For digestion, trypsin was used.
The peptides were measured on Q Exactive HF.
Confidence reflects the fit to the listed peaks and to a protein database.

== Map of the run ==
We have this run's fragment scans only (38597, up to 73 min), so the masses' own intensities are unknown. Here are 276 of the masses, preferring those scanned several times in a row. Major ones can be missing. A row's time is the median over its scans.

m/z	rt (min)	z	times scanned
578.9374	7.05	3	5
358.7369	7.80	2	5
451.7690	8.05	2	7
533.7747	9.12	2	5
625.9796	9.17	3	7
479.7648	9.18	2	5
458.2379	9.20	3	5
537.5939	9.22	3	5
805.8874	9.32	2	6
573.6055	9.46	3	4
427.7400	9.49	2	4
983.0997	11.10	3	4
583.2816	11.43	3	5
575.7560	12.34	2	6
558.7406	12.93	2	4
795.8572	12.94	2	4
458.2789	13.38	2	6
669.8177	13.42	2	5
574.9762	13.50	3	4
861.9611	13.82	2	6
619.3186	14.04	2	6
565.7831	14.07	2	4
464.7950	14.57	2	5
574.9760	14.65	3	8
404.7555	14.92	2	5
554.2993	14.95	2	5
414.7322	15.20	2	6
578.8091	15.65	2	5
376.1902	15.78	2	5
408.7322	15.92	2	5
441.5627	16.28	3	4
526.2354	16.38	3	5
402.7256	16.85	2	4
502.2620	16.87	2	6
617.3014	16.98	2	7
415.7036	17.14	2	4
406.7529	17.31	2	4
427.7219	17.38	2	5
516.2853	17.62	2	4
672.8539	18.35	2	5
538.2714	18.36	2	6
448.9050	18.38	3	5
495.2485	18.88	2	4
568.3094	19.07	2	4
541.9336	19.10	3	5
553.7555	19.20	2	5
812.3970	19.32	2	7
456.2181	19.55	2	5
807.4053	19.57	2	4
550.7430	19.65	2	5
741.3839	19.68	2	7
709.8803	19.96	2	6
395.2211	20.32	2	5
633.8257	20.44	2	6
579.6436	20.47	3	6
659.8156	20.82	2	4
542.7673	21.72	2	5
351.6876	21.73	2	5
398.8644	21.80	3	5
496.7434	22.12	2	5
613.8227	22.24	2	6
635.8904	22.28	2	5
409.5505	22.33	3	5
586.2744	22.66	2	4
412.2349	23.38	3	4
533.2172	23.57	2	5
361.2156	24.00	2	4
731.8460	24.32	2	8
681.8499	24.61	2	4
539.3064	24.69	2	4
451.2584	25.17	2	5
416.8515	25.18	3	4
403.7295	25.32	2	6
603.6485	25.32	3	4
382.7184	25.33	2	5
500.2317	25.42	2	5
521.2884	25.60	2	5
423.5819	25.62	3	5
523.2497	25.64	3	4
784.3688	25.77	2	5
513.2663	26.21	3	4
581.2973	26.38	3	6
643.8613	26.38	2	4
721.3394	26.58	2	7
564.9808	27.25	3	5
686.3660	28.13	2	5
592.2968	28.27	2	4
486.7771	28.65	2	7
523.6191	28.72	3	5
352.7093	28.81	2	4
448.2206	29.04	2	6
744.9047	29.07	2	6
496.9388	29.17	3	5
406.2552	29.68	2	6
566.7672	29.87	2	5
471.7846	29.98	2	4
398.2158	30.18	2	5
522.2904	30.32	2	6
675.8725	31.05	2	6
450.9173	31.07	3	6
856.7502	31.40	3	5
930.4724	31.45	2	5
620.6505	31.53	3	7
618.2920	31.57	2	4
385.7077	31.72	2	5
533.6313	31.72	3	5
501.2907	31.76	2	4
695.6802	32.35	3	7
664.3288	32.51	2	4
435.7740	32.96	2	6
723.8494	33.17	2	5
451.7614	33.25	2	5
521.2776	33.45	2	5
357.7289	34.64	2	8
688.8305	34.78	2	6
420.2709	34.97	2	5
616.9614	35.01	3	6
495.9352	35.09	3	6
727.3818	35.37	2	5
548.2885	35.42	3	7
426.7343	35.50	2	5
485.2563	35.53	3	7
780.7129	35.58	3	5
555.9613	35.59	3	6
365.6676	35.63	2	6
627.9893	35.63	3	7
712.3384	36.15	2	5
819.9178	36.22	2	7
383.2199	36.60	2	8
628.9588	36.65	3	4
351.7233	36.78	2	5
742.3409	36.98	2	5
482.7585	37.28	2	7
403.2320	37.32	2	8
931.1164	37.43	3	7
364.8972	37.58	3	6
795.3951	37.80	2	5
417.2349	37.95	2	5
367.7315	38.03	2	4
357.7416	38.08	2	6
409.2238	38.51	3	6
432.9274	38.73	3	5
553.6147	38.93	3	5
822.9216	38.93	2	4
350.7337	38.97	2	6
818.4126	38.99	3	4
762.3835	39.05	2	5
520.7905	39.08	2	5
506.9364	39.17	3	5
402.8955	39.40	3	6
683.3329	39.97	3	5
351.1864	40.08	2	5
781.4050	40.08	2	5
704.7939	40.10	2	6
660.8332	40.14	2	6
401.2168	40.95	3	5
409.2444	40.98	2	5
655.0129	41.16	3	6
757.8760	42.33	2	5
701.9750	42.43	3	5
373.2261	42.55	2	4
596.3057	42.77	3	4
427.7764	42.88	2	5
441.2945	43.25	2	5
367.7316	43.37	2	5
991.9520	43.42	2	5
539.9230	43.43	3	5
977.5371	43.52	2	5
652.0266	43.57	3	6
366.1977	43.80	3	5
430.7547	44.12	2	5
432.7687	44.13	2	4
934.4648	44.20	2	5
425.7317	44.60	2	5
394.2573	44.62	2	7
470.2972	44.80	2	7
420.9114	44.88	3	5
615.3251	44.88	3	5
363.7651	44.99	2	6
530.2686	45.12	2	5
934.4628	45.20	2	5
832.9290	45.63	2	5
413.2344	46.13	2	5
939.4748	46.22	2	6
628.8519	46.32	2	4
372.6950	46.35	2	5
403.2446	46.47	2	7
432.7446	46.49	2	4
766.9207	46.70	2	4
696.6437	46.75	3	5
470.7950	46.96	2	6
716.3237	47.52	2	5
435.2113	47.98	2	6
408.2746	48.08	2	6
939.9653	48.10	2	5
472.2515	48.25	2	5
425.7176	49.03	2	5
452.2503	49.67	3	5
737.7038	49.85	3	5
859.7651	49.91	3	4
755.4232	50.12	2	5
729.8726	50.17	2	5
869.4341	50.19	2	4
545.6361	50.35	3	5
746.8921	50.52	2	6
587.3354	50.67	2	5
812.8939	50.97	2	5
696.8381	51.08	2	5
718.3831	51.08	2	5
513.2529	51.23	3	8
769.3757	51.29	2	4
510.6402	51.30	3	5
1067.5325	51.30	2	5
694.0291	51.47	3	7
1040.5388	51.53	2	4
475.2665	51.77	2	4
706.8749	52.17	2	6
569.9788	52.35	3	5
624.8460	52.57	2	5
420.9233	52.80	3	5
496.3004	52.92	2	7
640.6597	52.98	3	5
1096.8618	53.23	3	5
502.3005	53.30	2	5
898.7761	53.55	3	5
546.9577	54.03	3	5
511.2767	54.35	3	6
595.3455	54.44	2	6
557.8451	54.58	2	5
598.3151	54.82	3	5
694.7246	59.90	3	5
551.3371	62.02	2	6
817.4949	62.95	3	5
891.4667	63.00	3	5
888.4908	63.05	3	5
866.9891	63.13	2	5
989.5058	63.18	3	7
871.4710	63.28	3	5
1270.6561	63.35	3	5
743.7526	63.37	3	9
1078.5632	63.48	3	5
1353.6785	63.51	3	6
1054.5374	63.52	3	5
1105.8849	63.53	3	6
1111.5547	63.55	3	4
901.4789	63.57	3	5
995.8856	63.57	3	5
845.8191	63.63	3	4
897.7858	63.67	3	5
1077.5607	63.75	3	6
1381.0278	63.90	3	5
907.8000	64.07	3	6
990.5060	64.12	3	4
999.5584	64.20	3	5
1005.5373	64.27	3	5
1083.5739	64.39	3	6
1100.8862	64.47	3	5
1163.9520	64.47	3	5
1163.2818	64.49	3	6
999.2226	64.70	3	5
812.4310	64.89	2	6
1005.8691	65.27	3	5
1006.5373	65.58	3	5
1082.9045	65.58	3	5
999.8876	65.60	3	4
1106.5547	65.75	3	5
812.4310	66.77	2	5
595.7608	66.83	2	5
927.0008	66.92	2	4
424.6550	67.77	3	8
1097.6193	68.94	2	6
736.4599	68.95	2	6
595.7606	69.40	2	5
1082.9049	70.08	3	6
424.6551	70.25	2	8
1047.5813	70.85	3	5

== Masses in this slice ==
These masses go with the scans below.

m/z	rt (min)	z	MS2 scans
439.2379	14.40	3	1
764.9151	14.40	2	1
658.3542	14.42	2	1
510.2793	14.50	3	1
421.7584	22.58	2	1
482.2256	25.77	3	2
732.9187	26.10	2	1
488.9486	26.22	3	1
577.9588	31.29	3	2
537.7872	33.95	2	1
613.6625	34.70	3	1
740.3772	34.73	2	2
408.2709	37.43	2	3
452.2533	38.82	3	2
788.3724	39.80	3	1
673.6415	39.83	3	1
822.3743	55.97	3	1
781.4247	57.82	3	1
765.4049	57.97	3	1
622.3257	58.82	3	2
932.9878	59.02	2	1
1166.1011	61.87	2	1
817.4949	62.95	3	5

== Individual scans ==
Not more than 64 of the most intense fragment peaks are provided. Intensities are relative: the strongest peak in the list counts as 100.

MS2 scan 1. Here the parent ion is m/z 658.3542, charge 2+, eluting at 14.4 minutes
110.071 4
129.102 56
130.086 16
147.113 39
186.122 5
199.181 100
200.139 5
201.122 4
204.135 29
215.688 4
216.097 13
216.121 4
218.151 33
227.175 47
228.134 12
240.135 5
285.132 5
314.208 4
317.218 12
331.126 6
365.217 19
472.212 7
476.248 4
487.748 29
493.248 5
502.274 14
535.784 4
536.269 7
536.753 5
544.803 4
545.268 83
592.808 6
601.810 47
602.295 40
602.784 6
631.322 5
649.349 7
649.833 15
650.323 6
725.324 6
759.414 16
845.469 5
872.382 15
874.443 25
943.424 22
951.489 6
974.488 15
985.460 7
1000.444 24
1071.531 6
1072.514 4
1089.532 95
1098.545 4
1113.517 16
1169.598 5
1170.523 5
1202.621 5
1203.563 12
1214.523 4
Interpreted peaks: 147.113 (y_1), 218.151 (y_2), 365.217 (y_3), 502.274 (y_4), 631.322 (y_5), 759.414 (y_6), 874.443 (y_7), 1089.532 (y_9), 545.268 (y_9(2+)), 1202.621 (y_10), 601.810 (y_10(2+)), 227.175 (b_2), 314.208 (b_3), 951.489 (b_8), 476.248 (b_8(2+)), 1098.545 (b_9), 1169.598 (b_10), 129.102 (y_1-H2O), 130.086 (y_1-NH3), 200.139 (y_2-H2O), 201.122 (y_2-NH3), 985.460 (y_8-NH3), 493.248 (y_8-NH3(2+)), 1071.531 (y_9-H2O), 1072.514 (y_9-NH3), 536.269 (y_9-H2O(2+)), 536.753 (y_9-NH3(2+)), 592.808 (y_10-H2O(2+)), 199.181 (a_2), 649.349 (precursor-H2O(2+)), 649.833 (precursor-NH3(2+)), 216.097 (int SQ), 285.132 (int HF), 331.126 (int SQD), 110.071 (imm(H))
Peptide matches:
1) ILSQDKEHFAK (confidence 99%)

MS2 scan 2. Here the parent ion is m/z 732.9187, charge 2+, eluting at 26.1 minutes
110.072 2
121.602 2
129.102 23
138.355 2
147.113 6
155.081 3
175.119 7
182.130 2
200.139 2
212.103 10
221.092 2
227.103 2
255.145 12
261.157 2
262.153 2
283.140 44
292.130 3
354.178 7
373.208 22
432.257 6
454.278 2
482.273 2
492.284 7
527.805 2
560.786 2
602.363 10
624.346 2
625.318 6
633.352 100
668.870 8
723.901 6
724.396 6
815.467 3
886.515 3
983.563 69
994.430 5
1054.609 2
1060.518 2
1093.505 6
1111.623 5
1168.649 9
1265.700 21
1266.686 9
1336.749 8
Interpreted peaks: 175.119 (y_1), 262.153 (y_2), 432.257 (y_4), 602.363 (y_6), 815.467 (y_8), 886.515 (y_9), 983.563 (y_10), 492.284 (y_10(2+)), 1054.609 (y_11), 527.805 (y_11(2+)), 1111.623 (y_12), 1168.649 (y_13), 1265.700 (y_14), 633.352 (y_14(2+)), 1336.749 (y_15), 668.870 (y_15(2+)), 200.139 (b_2), 482.273 (b_6), 624.346 (y_14-H2O(2+)), 182.130 (b_2-H2O), 454.278 (a_6), 724.396 (precursor-NH3(2+)), 155.081 (int PG), 212.103 (int PGG), 283.140 (int PAN), 354.178 (int APAN)
Peptide matches:
1) KAPGGAPANVAVGISR (confidence 99%)

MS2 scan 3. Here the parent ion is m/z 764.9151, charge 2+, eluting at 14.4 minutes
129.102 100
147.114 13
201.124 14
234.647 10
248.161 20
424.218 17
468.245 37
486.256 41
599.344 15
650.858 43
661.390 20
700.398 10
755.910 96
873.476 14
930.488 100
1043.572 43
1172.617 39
Interpreted peaks: 147.114 (y_1), 248.161 (y_2), 661.390 (y_6), 873.476 (y_8), 930.488 (y_9), 1043.572 (y_10), 1172.617 (y_11), 650.858 (y_12(2+)), 700.398 (y_13(2+)), 486.256 (b_4), 599.344 (b_5), 129.102 (y_1-H2O), 468.245 (b_4-H2O), 201.124 (a_2), 755.910 (precursor-H2O(2+))
Peptide matches:
1) EVKEIGPDGKEVTK (confidence 99%)

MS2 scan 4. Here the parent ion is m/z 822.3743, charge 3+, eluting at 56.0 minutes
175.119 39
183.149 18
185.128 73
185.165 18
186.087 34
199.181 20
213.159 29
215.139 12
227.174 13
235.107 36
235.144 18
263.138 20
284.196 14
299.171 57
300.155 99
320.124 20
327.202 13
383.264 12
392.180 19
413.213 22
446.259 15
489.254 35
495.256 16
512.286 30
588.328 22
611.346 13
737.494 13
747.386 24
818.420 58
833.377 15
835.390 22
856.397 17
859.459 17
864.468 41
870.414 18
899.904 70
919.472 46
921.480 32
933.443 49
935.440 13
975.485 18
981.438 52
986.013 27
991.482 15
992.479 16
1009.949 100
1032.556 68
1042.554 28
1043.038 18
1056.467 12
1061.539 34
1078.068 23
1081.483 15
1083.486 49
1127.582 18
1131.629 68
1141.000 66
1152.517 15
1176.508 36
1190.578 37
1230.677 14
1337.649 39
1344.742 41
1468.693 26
Interpreted peaks: 175.119 (y_1), 489.254 (y_3), 856.397 (y_13(2+)), 899.904 (y_14(2+)), 981.438 (y_15(2+)), 1009.949 (y_16(2+)), 1083.486 (y_17(2+)), 1141.000 (y_18(2+)), 1176.508 (y_19(2+)), 185.128 (b_2), 300.155 (b_3), 320.124 (int DFG)
Peptide matches:
1) LADFGYSNDMFEKDTELWQR (confidence 90%)

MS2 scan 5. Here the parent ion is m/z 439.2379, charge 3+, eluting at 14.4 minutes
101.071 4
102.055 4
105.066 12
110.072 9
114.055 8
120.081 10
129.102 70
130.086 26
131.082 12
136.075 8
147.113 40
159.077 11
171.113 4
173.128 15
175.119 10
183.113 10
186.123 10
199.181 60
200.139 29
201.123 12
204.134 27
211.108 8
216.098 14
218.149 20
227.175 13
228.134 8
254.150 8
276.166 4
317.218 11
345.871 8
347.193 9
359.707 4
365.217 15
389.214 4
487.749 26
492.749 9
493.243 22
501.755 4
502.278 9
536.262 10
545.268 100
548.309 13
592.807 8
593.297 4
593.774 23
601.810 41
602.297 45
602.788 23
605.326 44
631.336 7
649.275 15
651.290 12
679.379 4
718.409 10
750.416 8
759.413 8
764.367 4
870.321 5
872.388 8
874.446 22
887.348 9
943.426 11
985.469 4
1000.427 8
Same neutral mass as scan 1, in a different charge state and at about the same time. The peaks in common include that scan's y_1, y_2, y_3, y_4, y_6, y_7, y_9(2+) and y_10(2+).
Interpreted peaks: 147.113 (y_1), 218.149 (y_2), 365.217 (y_3), 183.113 (y_3(2+)), 502.278 (y_4), 759.413 (y_6), 874.446 (y_7), 501.755 (y_8(2+)), 545.268 (y_9(2+)), 601.810 (y_10(2+)), 227.175 (b_2), 129.102 (y_1-H2O), 130.086 (y_1-NH3), 200.139 (y_2-H2O), 201.123 (y_2-NH3), 985.469 (y_8-NH3), 492.749 (y_8-H2O(2+)), 493.243 (y_8-NH3(2+)), 536.262 (y_9-H2O(2+)), 592.807 (y_10-H2O(2+)), 593.297 (y_10-NH3(2+)), 199.181 (a_2), 216.098 (int SQ), 101.071 (imm(Q)), 102.055 (imm(E)), 110.072 (imm(H)), 120.081 (imm(F))
Peptide matches:
1) ILSQDKEHFAK (confidence 99%)

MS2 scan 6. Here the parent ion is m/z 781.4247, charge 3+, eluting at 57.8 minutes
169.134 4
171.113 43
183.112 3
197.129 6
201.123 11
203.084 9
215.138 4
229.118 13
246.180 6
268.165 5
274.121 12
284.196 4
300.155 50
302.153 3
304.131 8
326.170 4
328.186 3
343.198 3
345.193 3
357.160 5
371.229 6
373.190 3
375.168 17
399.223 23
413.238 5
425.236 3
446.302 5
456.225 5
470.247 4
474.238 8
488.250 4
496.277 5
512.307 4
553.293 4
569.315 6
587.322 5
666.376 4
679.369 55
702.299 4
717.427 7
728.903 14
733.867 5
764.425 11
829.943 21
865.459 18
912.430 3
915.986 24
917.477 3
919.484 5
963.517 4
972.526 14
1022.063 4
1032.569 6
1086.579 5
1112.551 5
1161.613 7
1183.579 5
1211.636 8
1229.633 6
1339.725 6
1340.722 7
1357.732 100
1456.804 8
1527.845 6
Interpreted peaks: no ion series assigned
Peptide matches: no peptide assigned

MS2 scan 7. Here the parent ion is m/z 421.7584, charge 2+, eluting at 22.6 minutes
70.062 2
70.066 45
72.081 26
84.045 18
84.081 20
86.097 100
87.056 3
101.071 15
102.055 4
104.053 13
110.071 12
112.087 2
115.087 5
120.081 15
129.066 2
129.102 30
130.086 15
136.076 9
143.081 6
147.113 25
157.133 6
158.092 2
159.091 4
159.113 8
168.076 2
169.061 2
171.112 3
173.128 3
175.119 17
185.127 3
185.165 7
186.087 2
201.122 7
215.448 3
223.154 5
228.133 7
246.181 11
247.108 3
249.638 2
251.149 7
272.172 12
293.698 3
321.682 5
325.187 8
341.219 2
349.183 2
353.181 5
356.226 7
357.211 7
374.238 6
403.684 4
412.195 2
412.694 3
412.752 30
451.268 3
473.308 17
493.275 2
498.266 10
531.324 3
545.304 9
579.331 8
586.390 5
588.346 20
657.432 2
Interpreted peaks: 147.113 (y_1), 246.181 (y_2), 374.238 (y_3), 473.308 (y_4), 586.390 (y_5), 293.698 (y_5(2+)), 657.432 (y_6), 186.087 (b_2), 129.102 (y_1-H2O), 130.086 (y_1-NH3), 356.226 (y_3-H2O), 357.211 (y_3-NH3), 168.076 (b_2-H2O), 169.061 (b_2-NH3), 353.181 (b_4-NH3), 451.268 (b_5-H2O), 579.331 (b_6-H2O), 101.071 (a_1), 158.092 (a_2), 412.752 (precursor-H2O(2+)), 129.066 (int GA), 157.133 (int AL-CO), 185.127 (int AL), 228.133 (int VQ), 341.219 (int LVQ), 72.081 (imm(V)), 84.045 (imm(Q-NH3)), 84.081 (imm(K-NH3)), 86.097 (imm(L/I))
Peptide matches:
1) QGALVQVK (confidence 99%)

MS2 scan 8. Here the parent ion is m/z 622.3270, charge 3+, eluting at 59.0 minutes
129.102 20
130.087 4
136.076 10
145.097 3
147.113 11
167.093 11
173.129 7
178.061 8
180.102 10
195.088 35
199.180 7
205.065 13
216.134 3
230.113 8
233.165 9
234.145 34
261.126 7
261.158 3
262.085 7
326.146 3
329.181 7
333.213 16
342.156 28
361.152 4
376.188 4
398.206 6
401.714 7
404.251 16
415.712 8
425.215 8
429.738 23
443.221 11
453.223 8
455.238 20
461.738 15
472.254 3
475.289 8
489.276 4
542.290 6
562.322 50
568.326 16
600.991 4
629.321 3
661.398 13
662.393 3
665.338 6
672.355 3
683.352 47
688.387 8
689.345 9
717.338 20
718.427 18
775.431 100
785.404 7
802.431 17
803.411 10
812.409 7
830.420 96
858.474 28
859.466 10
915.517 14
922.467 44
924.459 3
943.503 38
Interpreted peaks: 147.113 (y_1), 234.145 (y_2), 333.213 (y_3), 404.251 (y_4), 475.289 (y_5), 562.322 (y_6), 775.431 (y_9), 922.467 (y_10), 461.738 (y_10(2+)), 195.088 (b_2), 342.156 (b_3), 455.238 (b_4), 568.326 (b_5), 683.352 (b_6), 830.420 (b_7), 415.712 (b_7(2+)), 943.503 (b_8), 472.254 (b_8(2+)), 129.102 (y_1-H2O), 130.087 (y_1-NH3), 216.134 (y_2-H2O), 858.474 (y_10-CH4SO), 429.738 (y_10-CH4SO(2+)), 453.223 (y_10-NH3(2+)), 665.338 (b_6-H2O), 812.409 (b_7-H2O), 167.093 (a_2), 802.431 (a_7), 600.991 (precursor-CH4SO(3+)), 205.065 (int M(+15.99)G), 230.113 (int SAA), 233.165 (int FL-CO), 261.126 (int LM(+15.99)), 261.158 (int FL), 262.085 (int M(+15.99)GG), 329.181 (int VSAA), 361.152 (int M(+15.99)GGV), 376.188 (int LDF)
Peptide matches:
1) GHFLLDFLM(+15.99)GGVSAAVSK (confidence 50%)
2) GHFLIDFLM(+15.99)GGVSAAVSK (confidence 50%)

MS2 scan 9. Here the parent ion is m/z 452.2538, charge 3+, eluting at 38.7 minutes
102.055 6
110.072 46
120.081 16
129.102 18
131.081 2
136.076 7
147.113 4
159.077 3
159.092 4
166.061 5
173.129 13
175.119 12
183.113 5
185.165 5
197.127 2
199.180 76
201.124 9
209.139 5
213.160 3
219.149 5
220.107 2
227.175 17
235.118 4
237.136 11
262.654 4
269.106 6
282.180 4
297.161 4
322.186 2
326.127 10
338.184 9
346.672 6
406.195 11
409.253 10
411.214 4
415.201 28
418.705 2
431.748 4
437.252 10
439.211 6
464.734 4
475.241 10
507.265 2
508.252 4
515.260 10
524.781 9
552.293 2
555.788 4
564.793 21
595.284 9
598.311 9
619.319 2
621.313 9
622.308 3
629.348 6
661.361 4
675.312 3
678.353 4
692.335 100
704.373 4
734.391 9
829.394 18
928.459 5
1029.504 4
Interpreted peaks: 175.119 (y_1), 508.252 (y_4), 595.284 (y_5), 692.335 (y_6), 346.672 (y_6(2+)), 829.394 (y_7), 415.201 (y_7(2+)), 928.459 (y_8), 464.734 (y_8(2+)), 1029.504 (y_9), 515.260 (y_9(2+)), 564.793 (y_10(2+)), 227.175 (b_2), 675.312 (y_6-NH3), 406.195 (y_7-H2O(2+)), 555.788 (y_10-H2O(2+)), 199.180 (a_2), 173.129 (int VT-CO), 183.113 (int VT-H2O), 185.165 (int IV-CO), 201.124 (int VT), 209.139 (int VH-CO), 213.160 (int IV), 235.118 (int HP), 237.136 (int VH), 338.184 (int TVH), 437.252 (int VTVH), 102.055 (imm(E)), 110.072 (imm(H)), 120.081 (imm(F))
Peptide matches:
1) LIVTVHPSFGER (confidence 99%)

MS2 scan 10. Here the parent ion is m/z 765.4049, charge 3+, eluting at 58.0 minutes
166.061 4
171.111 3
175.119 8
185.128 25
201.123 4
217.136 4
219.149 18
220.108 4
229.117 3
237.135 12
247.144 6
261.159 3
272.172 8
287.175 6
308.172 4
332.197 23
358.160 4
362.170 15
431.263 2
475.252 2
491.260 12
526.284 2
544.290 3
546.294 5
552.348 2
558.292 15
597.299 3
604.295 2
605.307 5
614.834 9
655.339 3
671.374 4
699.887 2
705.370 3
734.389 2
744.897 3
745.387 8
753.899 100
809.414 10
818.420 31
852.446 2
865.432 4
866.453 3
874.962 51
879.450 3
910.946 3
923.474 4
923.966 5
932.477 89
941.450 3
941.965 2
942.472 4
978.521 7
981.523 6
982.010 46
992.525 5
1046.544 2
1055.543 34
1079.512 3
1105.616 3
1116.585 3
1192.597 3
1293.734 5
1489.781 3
Interpreted peaks: 175.119 (y_1), 597.299 (y_5), 491.260 (y_8(2+)), 705.370 (y_12(2+)), 753.899 (y_13(2+)), 818.420 (y_14(2+)), 874.962 (y_15(2+)), 932.477 (y_16(2+)), 982.010 (y_17(2+)), 1055.543 (y_18(2+)), 185.128 (b_2), 332.197 (b_3), 431.263 (b_4), 546.294 (b_5), 1079.512 (y_9-NH3), 1192.597 (y_10-NH3), 744.897 (y_13-H2O(2+)), 745.387 (y_13-NH3(2+)), 809.414 (y_14-H2O(2+)), 866.453 (y_15-NH3(2+)), 923.474 (y_16-H2O(2+)), 923.966 (y_16-NH3(2+)), 1046.544 (y_18-H2O(2+)), 201.123 (int TV), 219.149 (int FV-CO), 229.117 (int DL), 247.144 (int FV), 261.159 (int IF), 358.160 (int DLE), 362.170 (int FVD), 475.252 (int IFVD), 526.284 (int PTVID)
Peptide matches:
1) AIFVDLEPTVIDEVRTGTYR (confidence 99%)

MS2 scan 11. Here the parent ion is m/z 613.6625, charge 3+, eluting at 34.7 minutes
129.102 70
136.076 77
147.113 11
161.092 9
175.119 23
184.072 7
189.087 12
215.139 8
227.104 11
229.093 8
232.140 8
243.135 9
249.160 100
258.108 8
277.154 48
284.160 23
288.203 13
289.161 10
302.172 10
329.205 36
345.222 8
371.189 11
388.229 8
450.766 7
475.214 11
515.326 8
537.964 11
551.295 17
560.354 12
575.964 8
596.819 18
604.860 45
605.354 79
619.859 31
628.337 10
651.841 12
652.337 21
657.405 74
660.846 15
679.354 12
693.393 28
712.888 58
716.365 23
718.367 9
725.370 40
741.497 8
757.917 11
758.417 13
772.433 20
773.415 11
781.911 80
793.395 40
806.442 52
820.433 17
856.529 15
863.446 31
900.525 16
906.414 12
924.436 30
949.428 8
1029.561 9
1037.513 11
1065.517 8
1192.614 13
Interpreted peaks: 175.119 (y_1), 232.140 (y_2), 345.222 (y_3), 560.354 (y_5), 657.405 (y_6), 329.205 (y_6(2+)), 772.433 (y_7), 900.525 (y_8), 450.766 (y_8(2+)), 1029.561 (y_9), 596.819 (y_10(2+)), 660.846 (y_11(2+)), 725.370 (y_12(2+)), 781.911 (y_13(2+)), 863.446 (y_14(2+)), 575.964 (y_14(3+)), 277.154 (b_2), 651.841 (y_11-H2O(2+)), 652.337 (y_11-NH3(2+)), 716.365 (y_12-H2O(2+)), 249.160 (a_2), 215.139 (int IE-CO), 243.135 (int IE), 258.108 (int EQ), 371.189 (int IEQ), 136.076 (imm(Y))
Peptide matches:
1) LYIEQYEKDPSKIGR (confidence 99%)

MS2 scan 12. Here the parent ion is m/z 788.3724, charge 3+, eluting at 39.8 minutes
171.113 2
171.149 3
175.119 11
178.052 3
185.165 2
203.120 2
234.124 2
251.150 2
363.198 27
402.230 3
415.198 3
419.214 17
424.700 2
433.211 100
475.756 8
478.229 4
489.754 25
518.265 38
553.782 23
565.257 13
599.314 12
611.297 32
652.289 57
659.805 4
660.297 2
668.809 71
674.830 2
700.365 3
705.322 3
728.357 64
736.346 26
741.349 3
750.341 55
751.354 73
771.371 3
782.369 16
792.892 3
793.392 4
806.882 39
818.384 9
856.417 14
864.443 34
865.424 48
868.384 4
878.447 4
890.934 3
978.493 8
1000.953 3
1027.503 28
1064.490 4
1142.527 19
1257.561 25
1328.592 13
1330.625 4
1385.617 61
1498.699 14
Interpreted peaks: 565.257 (y_5), 652.289 (y_6), 751.354 (y_7), 864.443 (y_8), 1027.503 (y_9), 1142.527 (y_10), 1257.561 (y_11), 1328.592 (y_12), 1385.617 (y_13), 1498.699 (y_14), 818.384 (y_15(2+)), 415.198 (b_3), 599.314 (b_5), 728.357 (b_6), 865.424 (b_7), 433.211 (b_7(2+)), 978.493 (b_8), 489.754 (b_8(2+)), 518.265 (b_9(2+)), 553.782 (b_10(2+)), 611.297 (b_11(2+)), 668.809 (b_12(2+)), 750.341 (b_13(2+)), 806.882 (b_14(2+)), 856.417 (b_15(2+)), 1000.953 (b_18(2+)), 424.700 (b_7-NH3(2+)), 659.805 (b_12-H2O(2+)), 660.297 (b_12-NH3(2+)), 741.349 (b_13-H2O(2+)), 890.934 (b_16-H2O(2+)), 700.365 (a_6), 782.369 (precursor-H2O(3+)), 171.113 (int LG), 251.150 (int HL)
Peptide matches:
1) RQ(+0.98)EALEHLGADDYLVSSDTDK (confidence 95%)

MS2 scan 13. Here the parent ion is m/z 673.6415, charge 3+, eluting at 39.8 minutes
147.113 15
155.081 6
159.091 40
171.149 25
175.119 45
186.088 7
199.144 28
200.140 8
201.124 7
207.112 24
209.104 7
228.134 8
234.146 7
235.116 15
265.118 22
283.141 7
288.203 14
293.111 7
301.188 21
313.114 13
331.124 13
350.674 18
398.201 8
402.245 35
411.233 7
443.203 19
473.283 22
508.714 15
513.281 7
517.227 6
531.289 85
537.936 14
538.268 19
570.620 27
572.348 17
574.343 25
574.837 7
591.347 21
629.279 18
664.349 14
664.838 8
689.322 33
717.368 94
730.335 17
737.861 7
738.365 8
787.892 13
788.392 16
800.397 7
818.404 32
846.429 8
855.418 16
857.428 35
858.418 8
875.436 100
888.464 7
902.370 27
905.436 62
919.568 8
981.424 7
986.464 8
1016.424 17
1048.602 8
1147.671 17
Interpreted peaks: 175.119 (y_1), 288.203 (y_2), 402.245 (y_3), 531.289 (y_4), 717.368 (y_5), 818.404 (y_6), 875.436 (y_7), 443.203 (b_4), 629.279 (b_5), 730.335 (b_6), 902.370 (b_8), 1016.424 (b_9), 508.714 (b_9(2+)), 513.281 (y_4-H2O), 350.674 (y_5-NH3(2+)), 800.397 (y_6-H2O), 857.428 (y_7-H2O), 858.418 (y_7-NH3), 986.464 (y_8-NH3), 207.112 (a_2), 186.088 (int QG), 200.140 (int NL-CO), 209.104 (int AH), 228.134 (int NL), 159.091 (imm(W))
Peptide matches:
1) YAAHWTGDNQGTWENLR (confidence 99%)

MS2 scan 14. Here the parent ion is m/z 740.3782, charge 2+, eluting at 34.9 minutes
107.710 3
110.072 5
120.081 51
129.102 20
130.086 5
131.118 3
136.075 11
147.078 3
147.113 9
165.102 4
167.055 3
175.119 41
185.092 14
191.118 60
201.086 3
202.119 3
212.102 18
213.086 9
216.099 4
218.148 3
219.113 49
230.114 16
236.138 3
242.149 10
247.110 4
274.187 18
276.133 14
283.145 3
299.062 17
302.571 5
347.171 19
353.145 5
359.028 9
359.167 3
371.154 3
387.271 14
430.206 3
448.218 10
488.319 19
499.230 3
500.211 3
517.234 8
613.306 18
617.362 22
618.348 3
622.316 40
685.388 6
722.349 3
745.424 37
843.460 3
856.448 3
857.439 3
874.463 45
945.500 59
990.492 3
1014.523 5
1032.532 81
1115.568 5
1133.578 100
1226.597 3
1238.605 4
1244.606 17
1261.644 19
Interpreted peaks: 175.119 (y_1), 274.187 (y_2), 387.271 (y_3), 488.319 (y_4), 617.362 (y_5), 745.424 (y_6), 874.463 (y_7), 945.500 (y_8), 1032.532 (y_9), 1133.578 (y_10), 1261.644 (y_11), 219.113 (b_2), 347.171 (b_3), 448.218 (b_4), 856.448 (y_7-H2O), 857.439 (y_7-NH3), 1014.523 (y_9-H2O), 1115.568 (y_10-H2O), 1244.606 (y_11-NH3), 622.316 (y_11-H2O(2+)), 430.206 (b_4-H2O), 191.118 (a_2), 201.086 (int AE), 202.119 (int QT-CO), 212.102 (int QT-H2O), 230.114 (int QT), 276.133 (int FQ), 120.081 (imm(F))
Peptide matches:
1) AFQTSAEQETLVR (confidence 99%)

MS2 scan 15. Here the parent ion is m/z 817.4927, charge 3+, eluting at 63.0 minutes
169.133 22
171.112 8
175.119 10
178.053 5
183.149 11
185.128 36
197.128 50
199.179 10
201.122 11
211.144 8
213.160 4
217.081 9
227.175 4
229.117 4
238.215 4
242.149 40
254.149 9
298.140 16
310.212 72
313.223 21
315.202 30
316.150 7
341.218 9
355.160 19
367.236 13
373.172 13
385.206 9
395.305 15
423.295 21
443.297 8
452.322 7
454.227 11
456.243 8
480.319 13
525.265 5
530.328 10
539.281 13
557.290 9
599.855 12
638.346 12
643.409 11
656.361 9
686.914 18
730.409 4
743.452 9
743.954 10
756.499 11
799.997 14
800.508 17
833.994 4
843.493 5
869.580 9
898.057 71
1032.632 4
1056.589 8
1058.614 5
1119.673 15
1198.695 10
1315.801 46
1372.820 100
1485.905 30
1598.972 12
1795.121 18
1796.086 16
Interpreted peaks: 315.202 (y_3), 443.297 (y_4), 530.328 (y_5), 643.409 (y_6), 756.499 (y_7), 869.580 (y_8), 1485.905 (y_14), 743.452 (y_14(2+)), 1598.972 (y_15), 799.997 (y_15(2+)), 898.057 (y_17(2+)), 185.128 (b_2), 242.149 (b_3), 341.218 (b_4), 456.243 (b_5), 557.290 (b_6), 656.361 (b_7), 201.122 (y_2-NH3), 539.281 (b_6-H2O), 638.346 (b_7-H2O), 313.223 (a_4), 254.149 (int VGP), 298.140 (int VDT-H2O), 310.212 (int PVL), 316.150 (int VDT), 367.236 (int LVGP), 373.172 (int GVDT), 385.206 (int LGVD), 743.954 (y_14(2+) isotope)
Peptide matches:
1) ALGVDTVPVLVGPVTYLLLSKPAK (confidence 99%)

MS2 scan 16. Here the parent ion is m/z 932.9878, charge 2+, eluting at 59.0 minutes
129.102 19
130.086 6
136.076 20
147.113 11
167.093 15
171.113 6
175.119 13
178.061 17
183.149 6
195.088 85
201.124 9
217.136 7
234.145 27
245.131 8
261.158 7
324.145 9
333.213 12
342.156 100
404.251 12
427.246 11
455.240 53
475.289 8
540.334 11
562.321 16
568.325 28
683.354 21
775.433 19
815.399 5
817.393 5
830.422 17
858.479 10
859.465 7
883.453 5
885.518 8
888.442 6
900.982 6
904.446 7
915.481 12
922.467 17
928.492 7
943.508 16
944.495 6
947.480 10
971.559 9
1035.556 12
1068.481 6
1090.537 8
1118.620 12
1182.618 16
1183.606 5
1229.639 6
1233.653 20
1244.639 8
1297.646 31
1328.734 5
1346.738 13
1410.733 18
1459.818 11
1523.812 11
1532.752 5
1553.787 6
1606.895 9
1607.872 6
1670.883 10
Interpreted peaks: 147.113 (y_1), 234.145 (y_2), 333.213 (y_3), 404.251 (y_4), 475.289 (y_5), 562.321 (y_6), 775.433 (y_9), 922.467 (y_10), 1035.556 (y_11), 1182.618 (y_12), 1297.646 (y_13), 1410.733 (y_14), 1523.812 (y_15), 1670.883 (y_16), 195.088 (b_2), 342.156 (b_3), 455.240 (b_4), 568.325 (b_5), 683.354 (b_6), 830.422 (b_7), 943.508 (b_8), 1090.537 (b_9), 1532.752 (b_15), 129.102 (y_1-H2O), 130.086 (y_1-NH3), 971.559 (y_11-CH4SO), 1118.620 (y_12-CH4SO), 1233.653 (y_13-CH4SO), 1346.738 (y_14-CH4SO), 1459.818 (y_15-CH4SO), 1606.895 (y_16-CH4SO), 324.145 (b_3-H2O), 167.093 (a_2), 427.246 (a_4), 900.982 (precursor-CH4SO(2+)), 171.113 (int AV)
Peptide matches:
1) GHFLLDFLM(+15.99)GGVSAAVSK (confidence 50%)
2) GHFLIDFLM(+15.99)GGVSAAVSK (confidence 50%)

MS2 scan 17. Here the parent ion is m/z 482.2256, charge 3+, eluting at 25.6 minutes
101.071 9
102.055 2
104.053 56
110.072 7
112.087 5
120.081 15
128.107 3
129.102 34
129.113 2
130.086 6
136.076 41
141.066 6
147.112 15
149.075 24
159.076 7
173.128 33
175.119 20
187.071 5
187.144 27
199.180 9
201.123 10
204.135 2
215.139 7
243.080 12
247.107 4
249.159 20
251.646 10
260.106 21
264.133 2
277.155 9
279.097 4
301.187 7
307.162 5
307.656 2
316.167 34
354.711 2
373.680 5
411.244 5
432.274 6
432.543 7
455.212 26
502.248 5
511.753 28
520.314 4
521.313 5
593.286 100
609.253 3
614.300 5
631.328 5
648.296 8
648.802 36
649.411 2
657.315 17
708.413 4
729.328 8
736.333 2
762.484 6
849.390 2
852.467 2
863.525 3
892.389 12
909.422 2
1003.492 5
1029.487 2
Interpreted peaks: 175.119 (y_1), 251.646 (y_4(2+)), 631.328 (y_5), 316.167 (y_5(2+)), 373.680 (y_6(2+)), 909.422 (y_7), 455.212 (y_7(2+)), 511.753 (y_8(2+)), 593.286 (y_9(2+)), 657.315 (y_10(2+)), 260.106 (b_2), 614.300 (y_5-NH3), 307.162 (y_5-H2O(2+)), 307.656 (y_5-NH3(2+)), 729.328 (y_6-NH3), 892.389 (y_7-NH3), 648.802 (y_10-NH3(2+)), 243.080 (b_2-NH3), 249.159 (int YL-CO), 277.155 (int YL), 279.097 (int YD), 101.071 (imm(Q)), 102.055 (imm(E)), 104.053 (imm(M)), 112.087 (imm(R-NH3)), 129.113 (imm(R)), 136.076 (imm(Y))
Peptide matches:
1) MQYLYDENGRR (confidence 99%)

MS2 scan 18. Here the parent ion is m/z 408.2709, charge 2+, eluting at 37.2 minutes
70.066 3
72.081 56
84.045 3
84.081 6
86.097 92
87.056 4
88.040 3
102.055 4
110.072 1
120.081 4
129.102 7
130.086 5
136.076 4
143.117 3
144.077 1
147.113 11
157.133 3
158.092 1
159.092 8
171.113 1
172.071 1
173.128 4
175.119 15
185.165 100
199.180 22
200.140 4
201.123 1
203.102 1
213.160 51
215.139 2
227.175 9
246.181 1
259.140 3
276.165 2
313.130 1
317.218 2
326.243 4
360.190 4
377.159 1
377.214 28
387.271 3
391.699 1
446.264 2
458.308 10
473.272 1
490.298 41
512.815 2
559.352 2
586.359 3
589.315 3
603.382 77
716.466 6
Interpreted peaks: 175.119 (y_1), 276.165 (y_2), 377.214 (y_3), 490.298 (y_4), 603.382 (y_5), 716.466 (y_6), 213.160 (b_2), 326.243 (b_3), 158.092 (y_1-NH3), 259.140 (y_2-NH3), 360.190 (y_3-NH3), 473.272 (y_4-NH3), 586.359 (y_5-NH3), 185.165 (a_2), 199.180 (int LL-CO), 203.102 (int TT), 215.139 (int IT), 227.175 (int LL), 72.081 (imm(V)), 86.097 (imm(L/I))
Peptide matches:
1) VLLITTR (confidence 95%)

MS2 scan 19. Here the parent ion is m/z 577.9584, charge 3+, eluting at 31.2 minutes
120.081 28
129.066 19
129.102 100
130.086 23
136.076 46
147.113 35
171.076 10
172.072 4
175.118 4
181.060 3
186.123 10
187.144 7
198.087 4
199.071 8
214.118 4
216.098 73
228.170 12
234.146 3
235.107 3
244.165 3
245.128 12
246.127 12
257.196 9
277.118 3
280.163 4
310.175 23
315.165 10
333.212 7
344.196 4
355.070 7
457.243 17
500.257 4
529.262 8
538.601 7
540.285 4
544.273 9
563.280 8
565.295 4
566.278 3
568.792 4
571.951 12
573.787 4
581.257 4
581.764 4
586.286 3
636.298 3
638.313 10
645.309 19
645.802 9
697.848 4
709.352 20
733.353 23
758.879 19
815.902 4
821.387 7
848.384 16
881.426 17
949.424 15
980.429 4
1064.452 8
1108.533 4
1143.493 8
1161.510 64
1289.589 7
Interpreted peaks: 147.113 (y_1), 310.175 (y_2), 457.243 (y_3), 586.286 (y_4), 733.353 (y_5), 848.384 (y_6), 949.424 (y_7), 1064.452 (y_8), 1161.510 (y_9), 581.257 (y_9(2+)), 1289.589 (y_10), 645.309 (y_10(2+)), 709.352 (y_11(2+)), 758.879 (y_12(2+)), 815.902 (y_13(2+)), 544.273 (y_13(3+)), 216.098 (b_2), 315.165 (b_3), 500.257 (b_9(2+)), 573.787 (b_10(2+)), 638.313 (b_11(2+)), 129.102 (y_1-H2O), 130.086 (y_1-NH3), 1143.493 (y_9-H2O), 636.298 (y_10-H2O(2+)), 198.087 (b_2-H2O), 199.071 (b_2-NH3), 571.951 (precursor-H2O(3+)), 186.123 (int NV-CO), 214.118 (int NV), 228.170 (int VK), 257.196 (int KK), 277.118 (int FE), 120.081 (imm(F)), 136.076 (imm(Y)), 581.764 (y_9(2+) isotope)
Peptide matches:
1) TNVKKPDTDFEFYK (confidence 99%)

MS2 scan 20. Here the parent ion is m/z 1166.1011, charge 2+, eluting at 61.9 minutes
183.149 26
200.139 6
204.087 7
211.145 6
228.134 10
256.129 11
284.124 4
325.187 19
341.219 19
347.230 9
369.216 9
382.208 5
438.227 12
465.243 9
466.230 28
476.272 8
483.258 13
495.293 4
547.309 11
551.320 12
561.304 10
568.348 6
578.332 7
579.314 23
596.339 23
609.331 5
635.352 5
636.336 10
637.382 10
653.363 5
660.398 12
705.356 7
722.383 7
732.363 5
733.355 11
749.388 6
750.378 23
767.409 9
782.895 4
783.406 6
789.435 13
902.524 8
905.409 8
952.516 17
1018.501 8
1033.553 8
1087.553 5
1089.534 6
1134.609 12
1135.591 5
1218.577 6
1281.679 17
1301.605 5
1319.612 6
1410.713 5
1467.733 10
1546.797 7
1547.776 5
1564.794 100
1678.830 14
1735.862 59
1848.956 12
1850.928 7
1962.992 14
Interpreted peaks: 347.230 (y_3), 476.272 (y_4), 547.309 (y_5), 660.398 (y_6), 789.435 (y_7), 902.524 (y_8), 1033.553 (y_9), 1134.609 (y_10), 1281.679 (y_11), 1410.713 (y_12), 1467.733 (y_13), 1564.794 (y_14), 782.895 (y_14(2+)), 1678.830 (y_15), 1735.862 (y_16), 1848.956 (y_17), 1962.992 (y_18), 256.129 (b_3), 369.216 (b_4), 483.258 (b_5), 596.339 (b_6), 653.363 (b_7), 767.409 (b_8), 1546.797 (y_14-H2O), 1547.776 (y_14-NH3), 465.243 (b_5-H2O), 466.230 (b_5-NH3), 578.332 (b_6-H2O), 579.314 (b_6-NH3), 635.352 (b_7-H2O), 636.336 (b_7-NH3), 749.388 (b_8-H2O), 750.378 (b_8-NH3), 228.134 (a_3), 341.219 (a_4), 568.348 (a_6), 183.149 (int PI-CO), 211.145 (int PI), 284.124 (int PGE), 325.187 (int PIN), 382.208 (int GPIN), 495.293 (int PINLG)
Peptide matches:
1) TGPINLGNPGEFTMLELAETVK (confidence 50%)
2) TGPINIGNPGEFTMLELAETVK (confidence 50%)

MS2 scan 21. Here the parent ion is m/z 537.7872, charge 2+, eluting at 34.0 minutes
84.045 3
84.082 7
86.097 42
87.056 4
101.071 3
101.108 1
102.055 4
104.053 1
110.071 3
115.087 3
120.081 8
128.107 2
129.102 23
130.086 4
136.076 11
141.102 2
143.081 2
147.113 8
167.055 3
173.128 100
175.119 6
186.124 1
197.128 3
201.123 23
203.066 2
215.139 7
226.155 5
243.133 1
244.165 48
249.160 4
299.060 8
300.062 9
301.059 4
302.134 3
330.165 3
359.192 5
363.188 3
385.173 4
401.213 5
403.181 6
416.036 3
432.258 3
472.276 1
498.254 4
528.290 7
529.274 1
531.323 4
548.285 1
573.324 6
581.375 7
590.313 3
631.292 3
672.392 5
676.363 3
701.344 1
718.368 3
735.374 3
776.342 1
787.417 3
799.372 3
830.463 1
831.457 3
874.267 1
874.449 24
Interpreted peaks: 147.113 (y_1), 244.165 (y_2), 573.324 (y_5), 672.392 (y_6), 787.417 (y_7), 874.449 (y_8), 201.123 (b_2), 403.181 (b_4), 631.292 (b_6), 129.102 (y_1-H2O), 130.086 (y_1-NH3), 226.155 (y_2-H2O), 385.173 (b_4-H2O), 173.128 (a_2), 529.274 (precursor-NH3(2+)), 203.066 (int SD), 302.134 (int SDV), 330.165 (int ESI), 84.045 (imm(E-H2O)), 84.082 (imm(K-NH3)), 86.097 (imm(L/I)), 101.108 (imm(K)), 102.055 (imm(E))
Peptide matches:
1) LSSDVESIPK (confidence 98%)

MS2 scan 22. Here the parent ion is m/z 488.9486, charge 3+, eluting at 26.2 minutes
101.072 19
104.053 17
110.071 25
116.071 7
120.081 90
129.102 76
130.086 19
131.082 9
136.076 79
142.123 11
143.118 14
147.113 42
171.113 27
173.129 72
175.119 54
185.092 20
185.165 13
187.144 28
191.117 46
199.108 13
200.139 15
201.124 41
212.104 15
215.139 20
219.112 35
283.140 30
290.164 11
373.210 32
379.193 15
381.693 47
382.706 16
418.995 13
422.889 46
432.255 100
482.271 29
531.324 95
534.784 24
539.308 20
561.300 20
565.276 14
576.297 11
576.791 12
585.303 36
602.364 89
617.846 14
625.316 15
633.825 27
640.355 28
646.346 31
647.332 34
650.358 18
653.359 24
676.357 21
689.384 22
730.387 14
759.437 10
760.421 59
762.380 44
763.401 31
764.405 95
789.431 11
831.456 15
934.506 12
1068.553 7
The same neutral mass as scan 2, in a different charge state and at about the same time. Recurring here: scan 2's b_2, b_6, y_1, y_4 and y_6.
Interpreted peaks: 175.119 (y_1), 432.255 (y_4), 531.324 (y_5), 602.364 (y_6), 200.139 (b_2), 482.271 (b_6), 290.164 (b_7(2+)), 650.358 (b_8), 764.405 (b_9), 382.706 (b_9(2+)), 934.506 (b_11), 212.104 (int PGG), 283.140 (int PAN)
Peptide matches:
1) KAPGGAPANVAVGISR (confidence 99%)

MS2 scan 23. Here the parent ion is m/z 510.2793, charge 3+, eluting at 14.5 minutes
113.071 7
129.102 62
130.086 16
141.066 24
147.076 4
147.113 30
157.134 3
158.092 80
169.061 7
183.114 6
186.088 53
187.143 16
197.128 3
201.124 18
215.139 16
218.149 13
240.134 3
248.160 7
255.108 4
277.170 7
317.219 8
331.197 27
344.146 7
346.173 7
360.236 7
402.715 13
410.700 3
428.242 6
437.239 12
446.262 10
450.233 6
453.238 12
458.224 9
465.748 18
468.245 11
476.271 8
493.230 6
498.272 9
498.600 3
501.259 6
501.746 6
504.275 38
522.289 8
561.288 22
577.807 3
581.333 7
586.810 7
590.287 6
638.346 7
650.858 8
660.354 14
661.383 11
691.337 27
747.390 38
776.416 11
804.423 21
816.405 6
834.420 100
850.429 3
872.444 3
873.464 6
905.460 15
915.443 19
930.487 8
The same neutral mass as scan 3, at another charge and at about the same time. Recurring here: that scan's y_1, y_2, y_6, y_8, y_9 and y_12(2+).
Interpreted peaks: 147.113 (y_1), 248.160 (y_2), 476.271 (y_4), 661.383 (y_6), 331.197 (y_6(2+)), 776.416 (y_7), 873.464 (y_8), 437.239 (y_8(2+)), 930.487 (y_9), 465.748 (y_9(2+)), 522.289 (y_10(2+)), 586.810 (y_11(2+)), 650.858 (y_12(2+)), 129.102 (y_1-H2O), 130.086 (y_1-NH3), 577.807 (y_11-H2O(2+)), 468.245 (b_4-H2O), 581.333 (b_5-H2O), 638.346 (b_6-H2O), 850.429 (b_8-H2O), 201.124 (a_2), 504.275 (precursor-H2O(3+))
Peptide matches:
1) EVKEIGPDGKEVTK (confidence 99%)

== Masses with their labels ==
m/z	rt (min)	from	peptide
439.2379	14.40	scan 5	ILSQDKEHFAK
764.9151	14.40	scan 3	EVKEIGPDGKEVTK
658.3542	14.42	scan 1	ILSQDKEHFAK
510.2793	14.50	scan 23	EVKEIGPDGKEVTK
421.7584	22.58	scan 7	QGALVQVK
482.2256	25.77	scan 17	MQYLYDENGRR
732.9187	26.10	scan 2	KAPGGAPANVAVGISR
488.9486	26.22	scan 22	KAPGGAPANVAVGISR
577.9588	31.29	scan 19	TNVKKPDTDFEFYK
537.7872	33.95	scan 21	LSSDVESIPK
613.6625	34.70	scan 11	LYIEQYEKDPSKIGR
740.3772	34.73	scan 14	AFQTSAEQETLVR
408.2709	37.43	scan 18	VLLITTR
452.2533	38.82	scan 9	LIVTVHPSFGER
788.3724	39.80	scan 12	RQ(+0.98)EALEHLGADDYLVSSDTDK
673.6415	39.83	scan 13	YAAHWTGDNQGTWENLR
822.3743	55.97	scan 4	LADFGYSNDMFEKDTELWQR
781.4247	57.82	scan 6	unassigned
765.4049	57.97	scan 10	AIFVDLEPTVIDEVRTGTYR
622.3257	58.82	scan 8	GHFLLDFLM(+15.99)GGVSAAVSK (I or L uncertain)
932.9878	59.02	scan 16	GHFLLDFLM(+15.99)GGVSAAVSK (I or L uncertain)
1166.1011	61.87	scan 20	TGPINLGNPGEFTMLELAETVK (I or L uncertain)
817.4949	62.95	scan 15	ALGVDTVPVLVGPVTYLLLSKPAK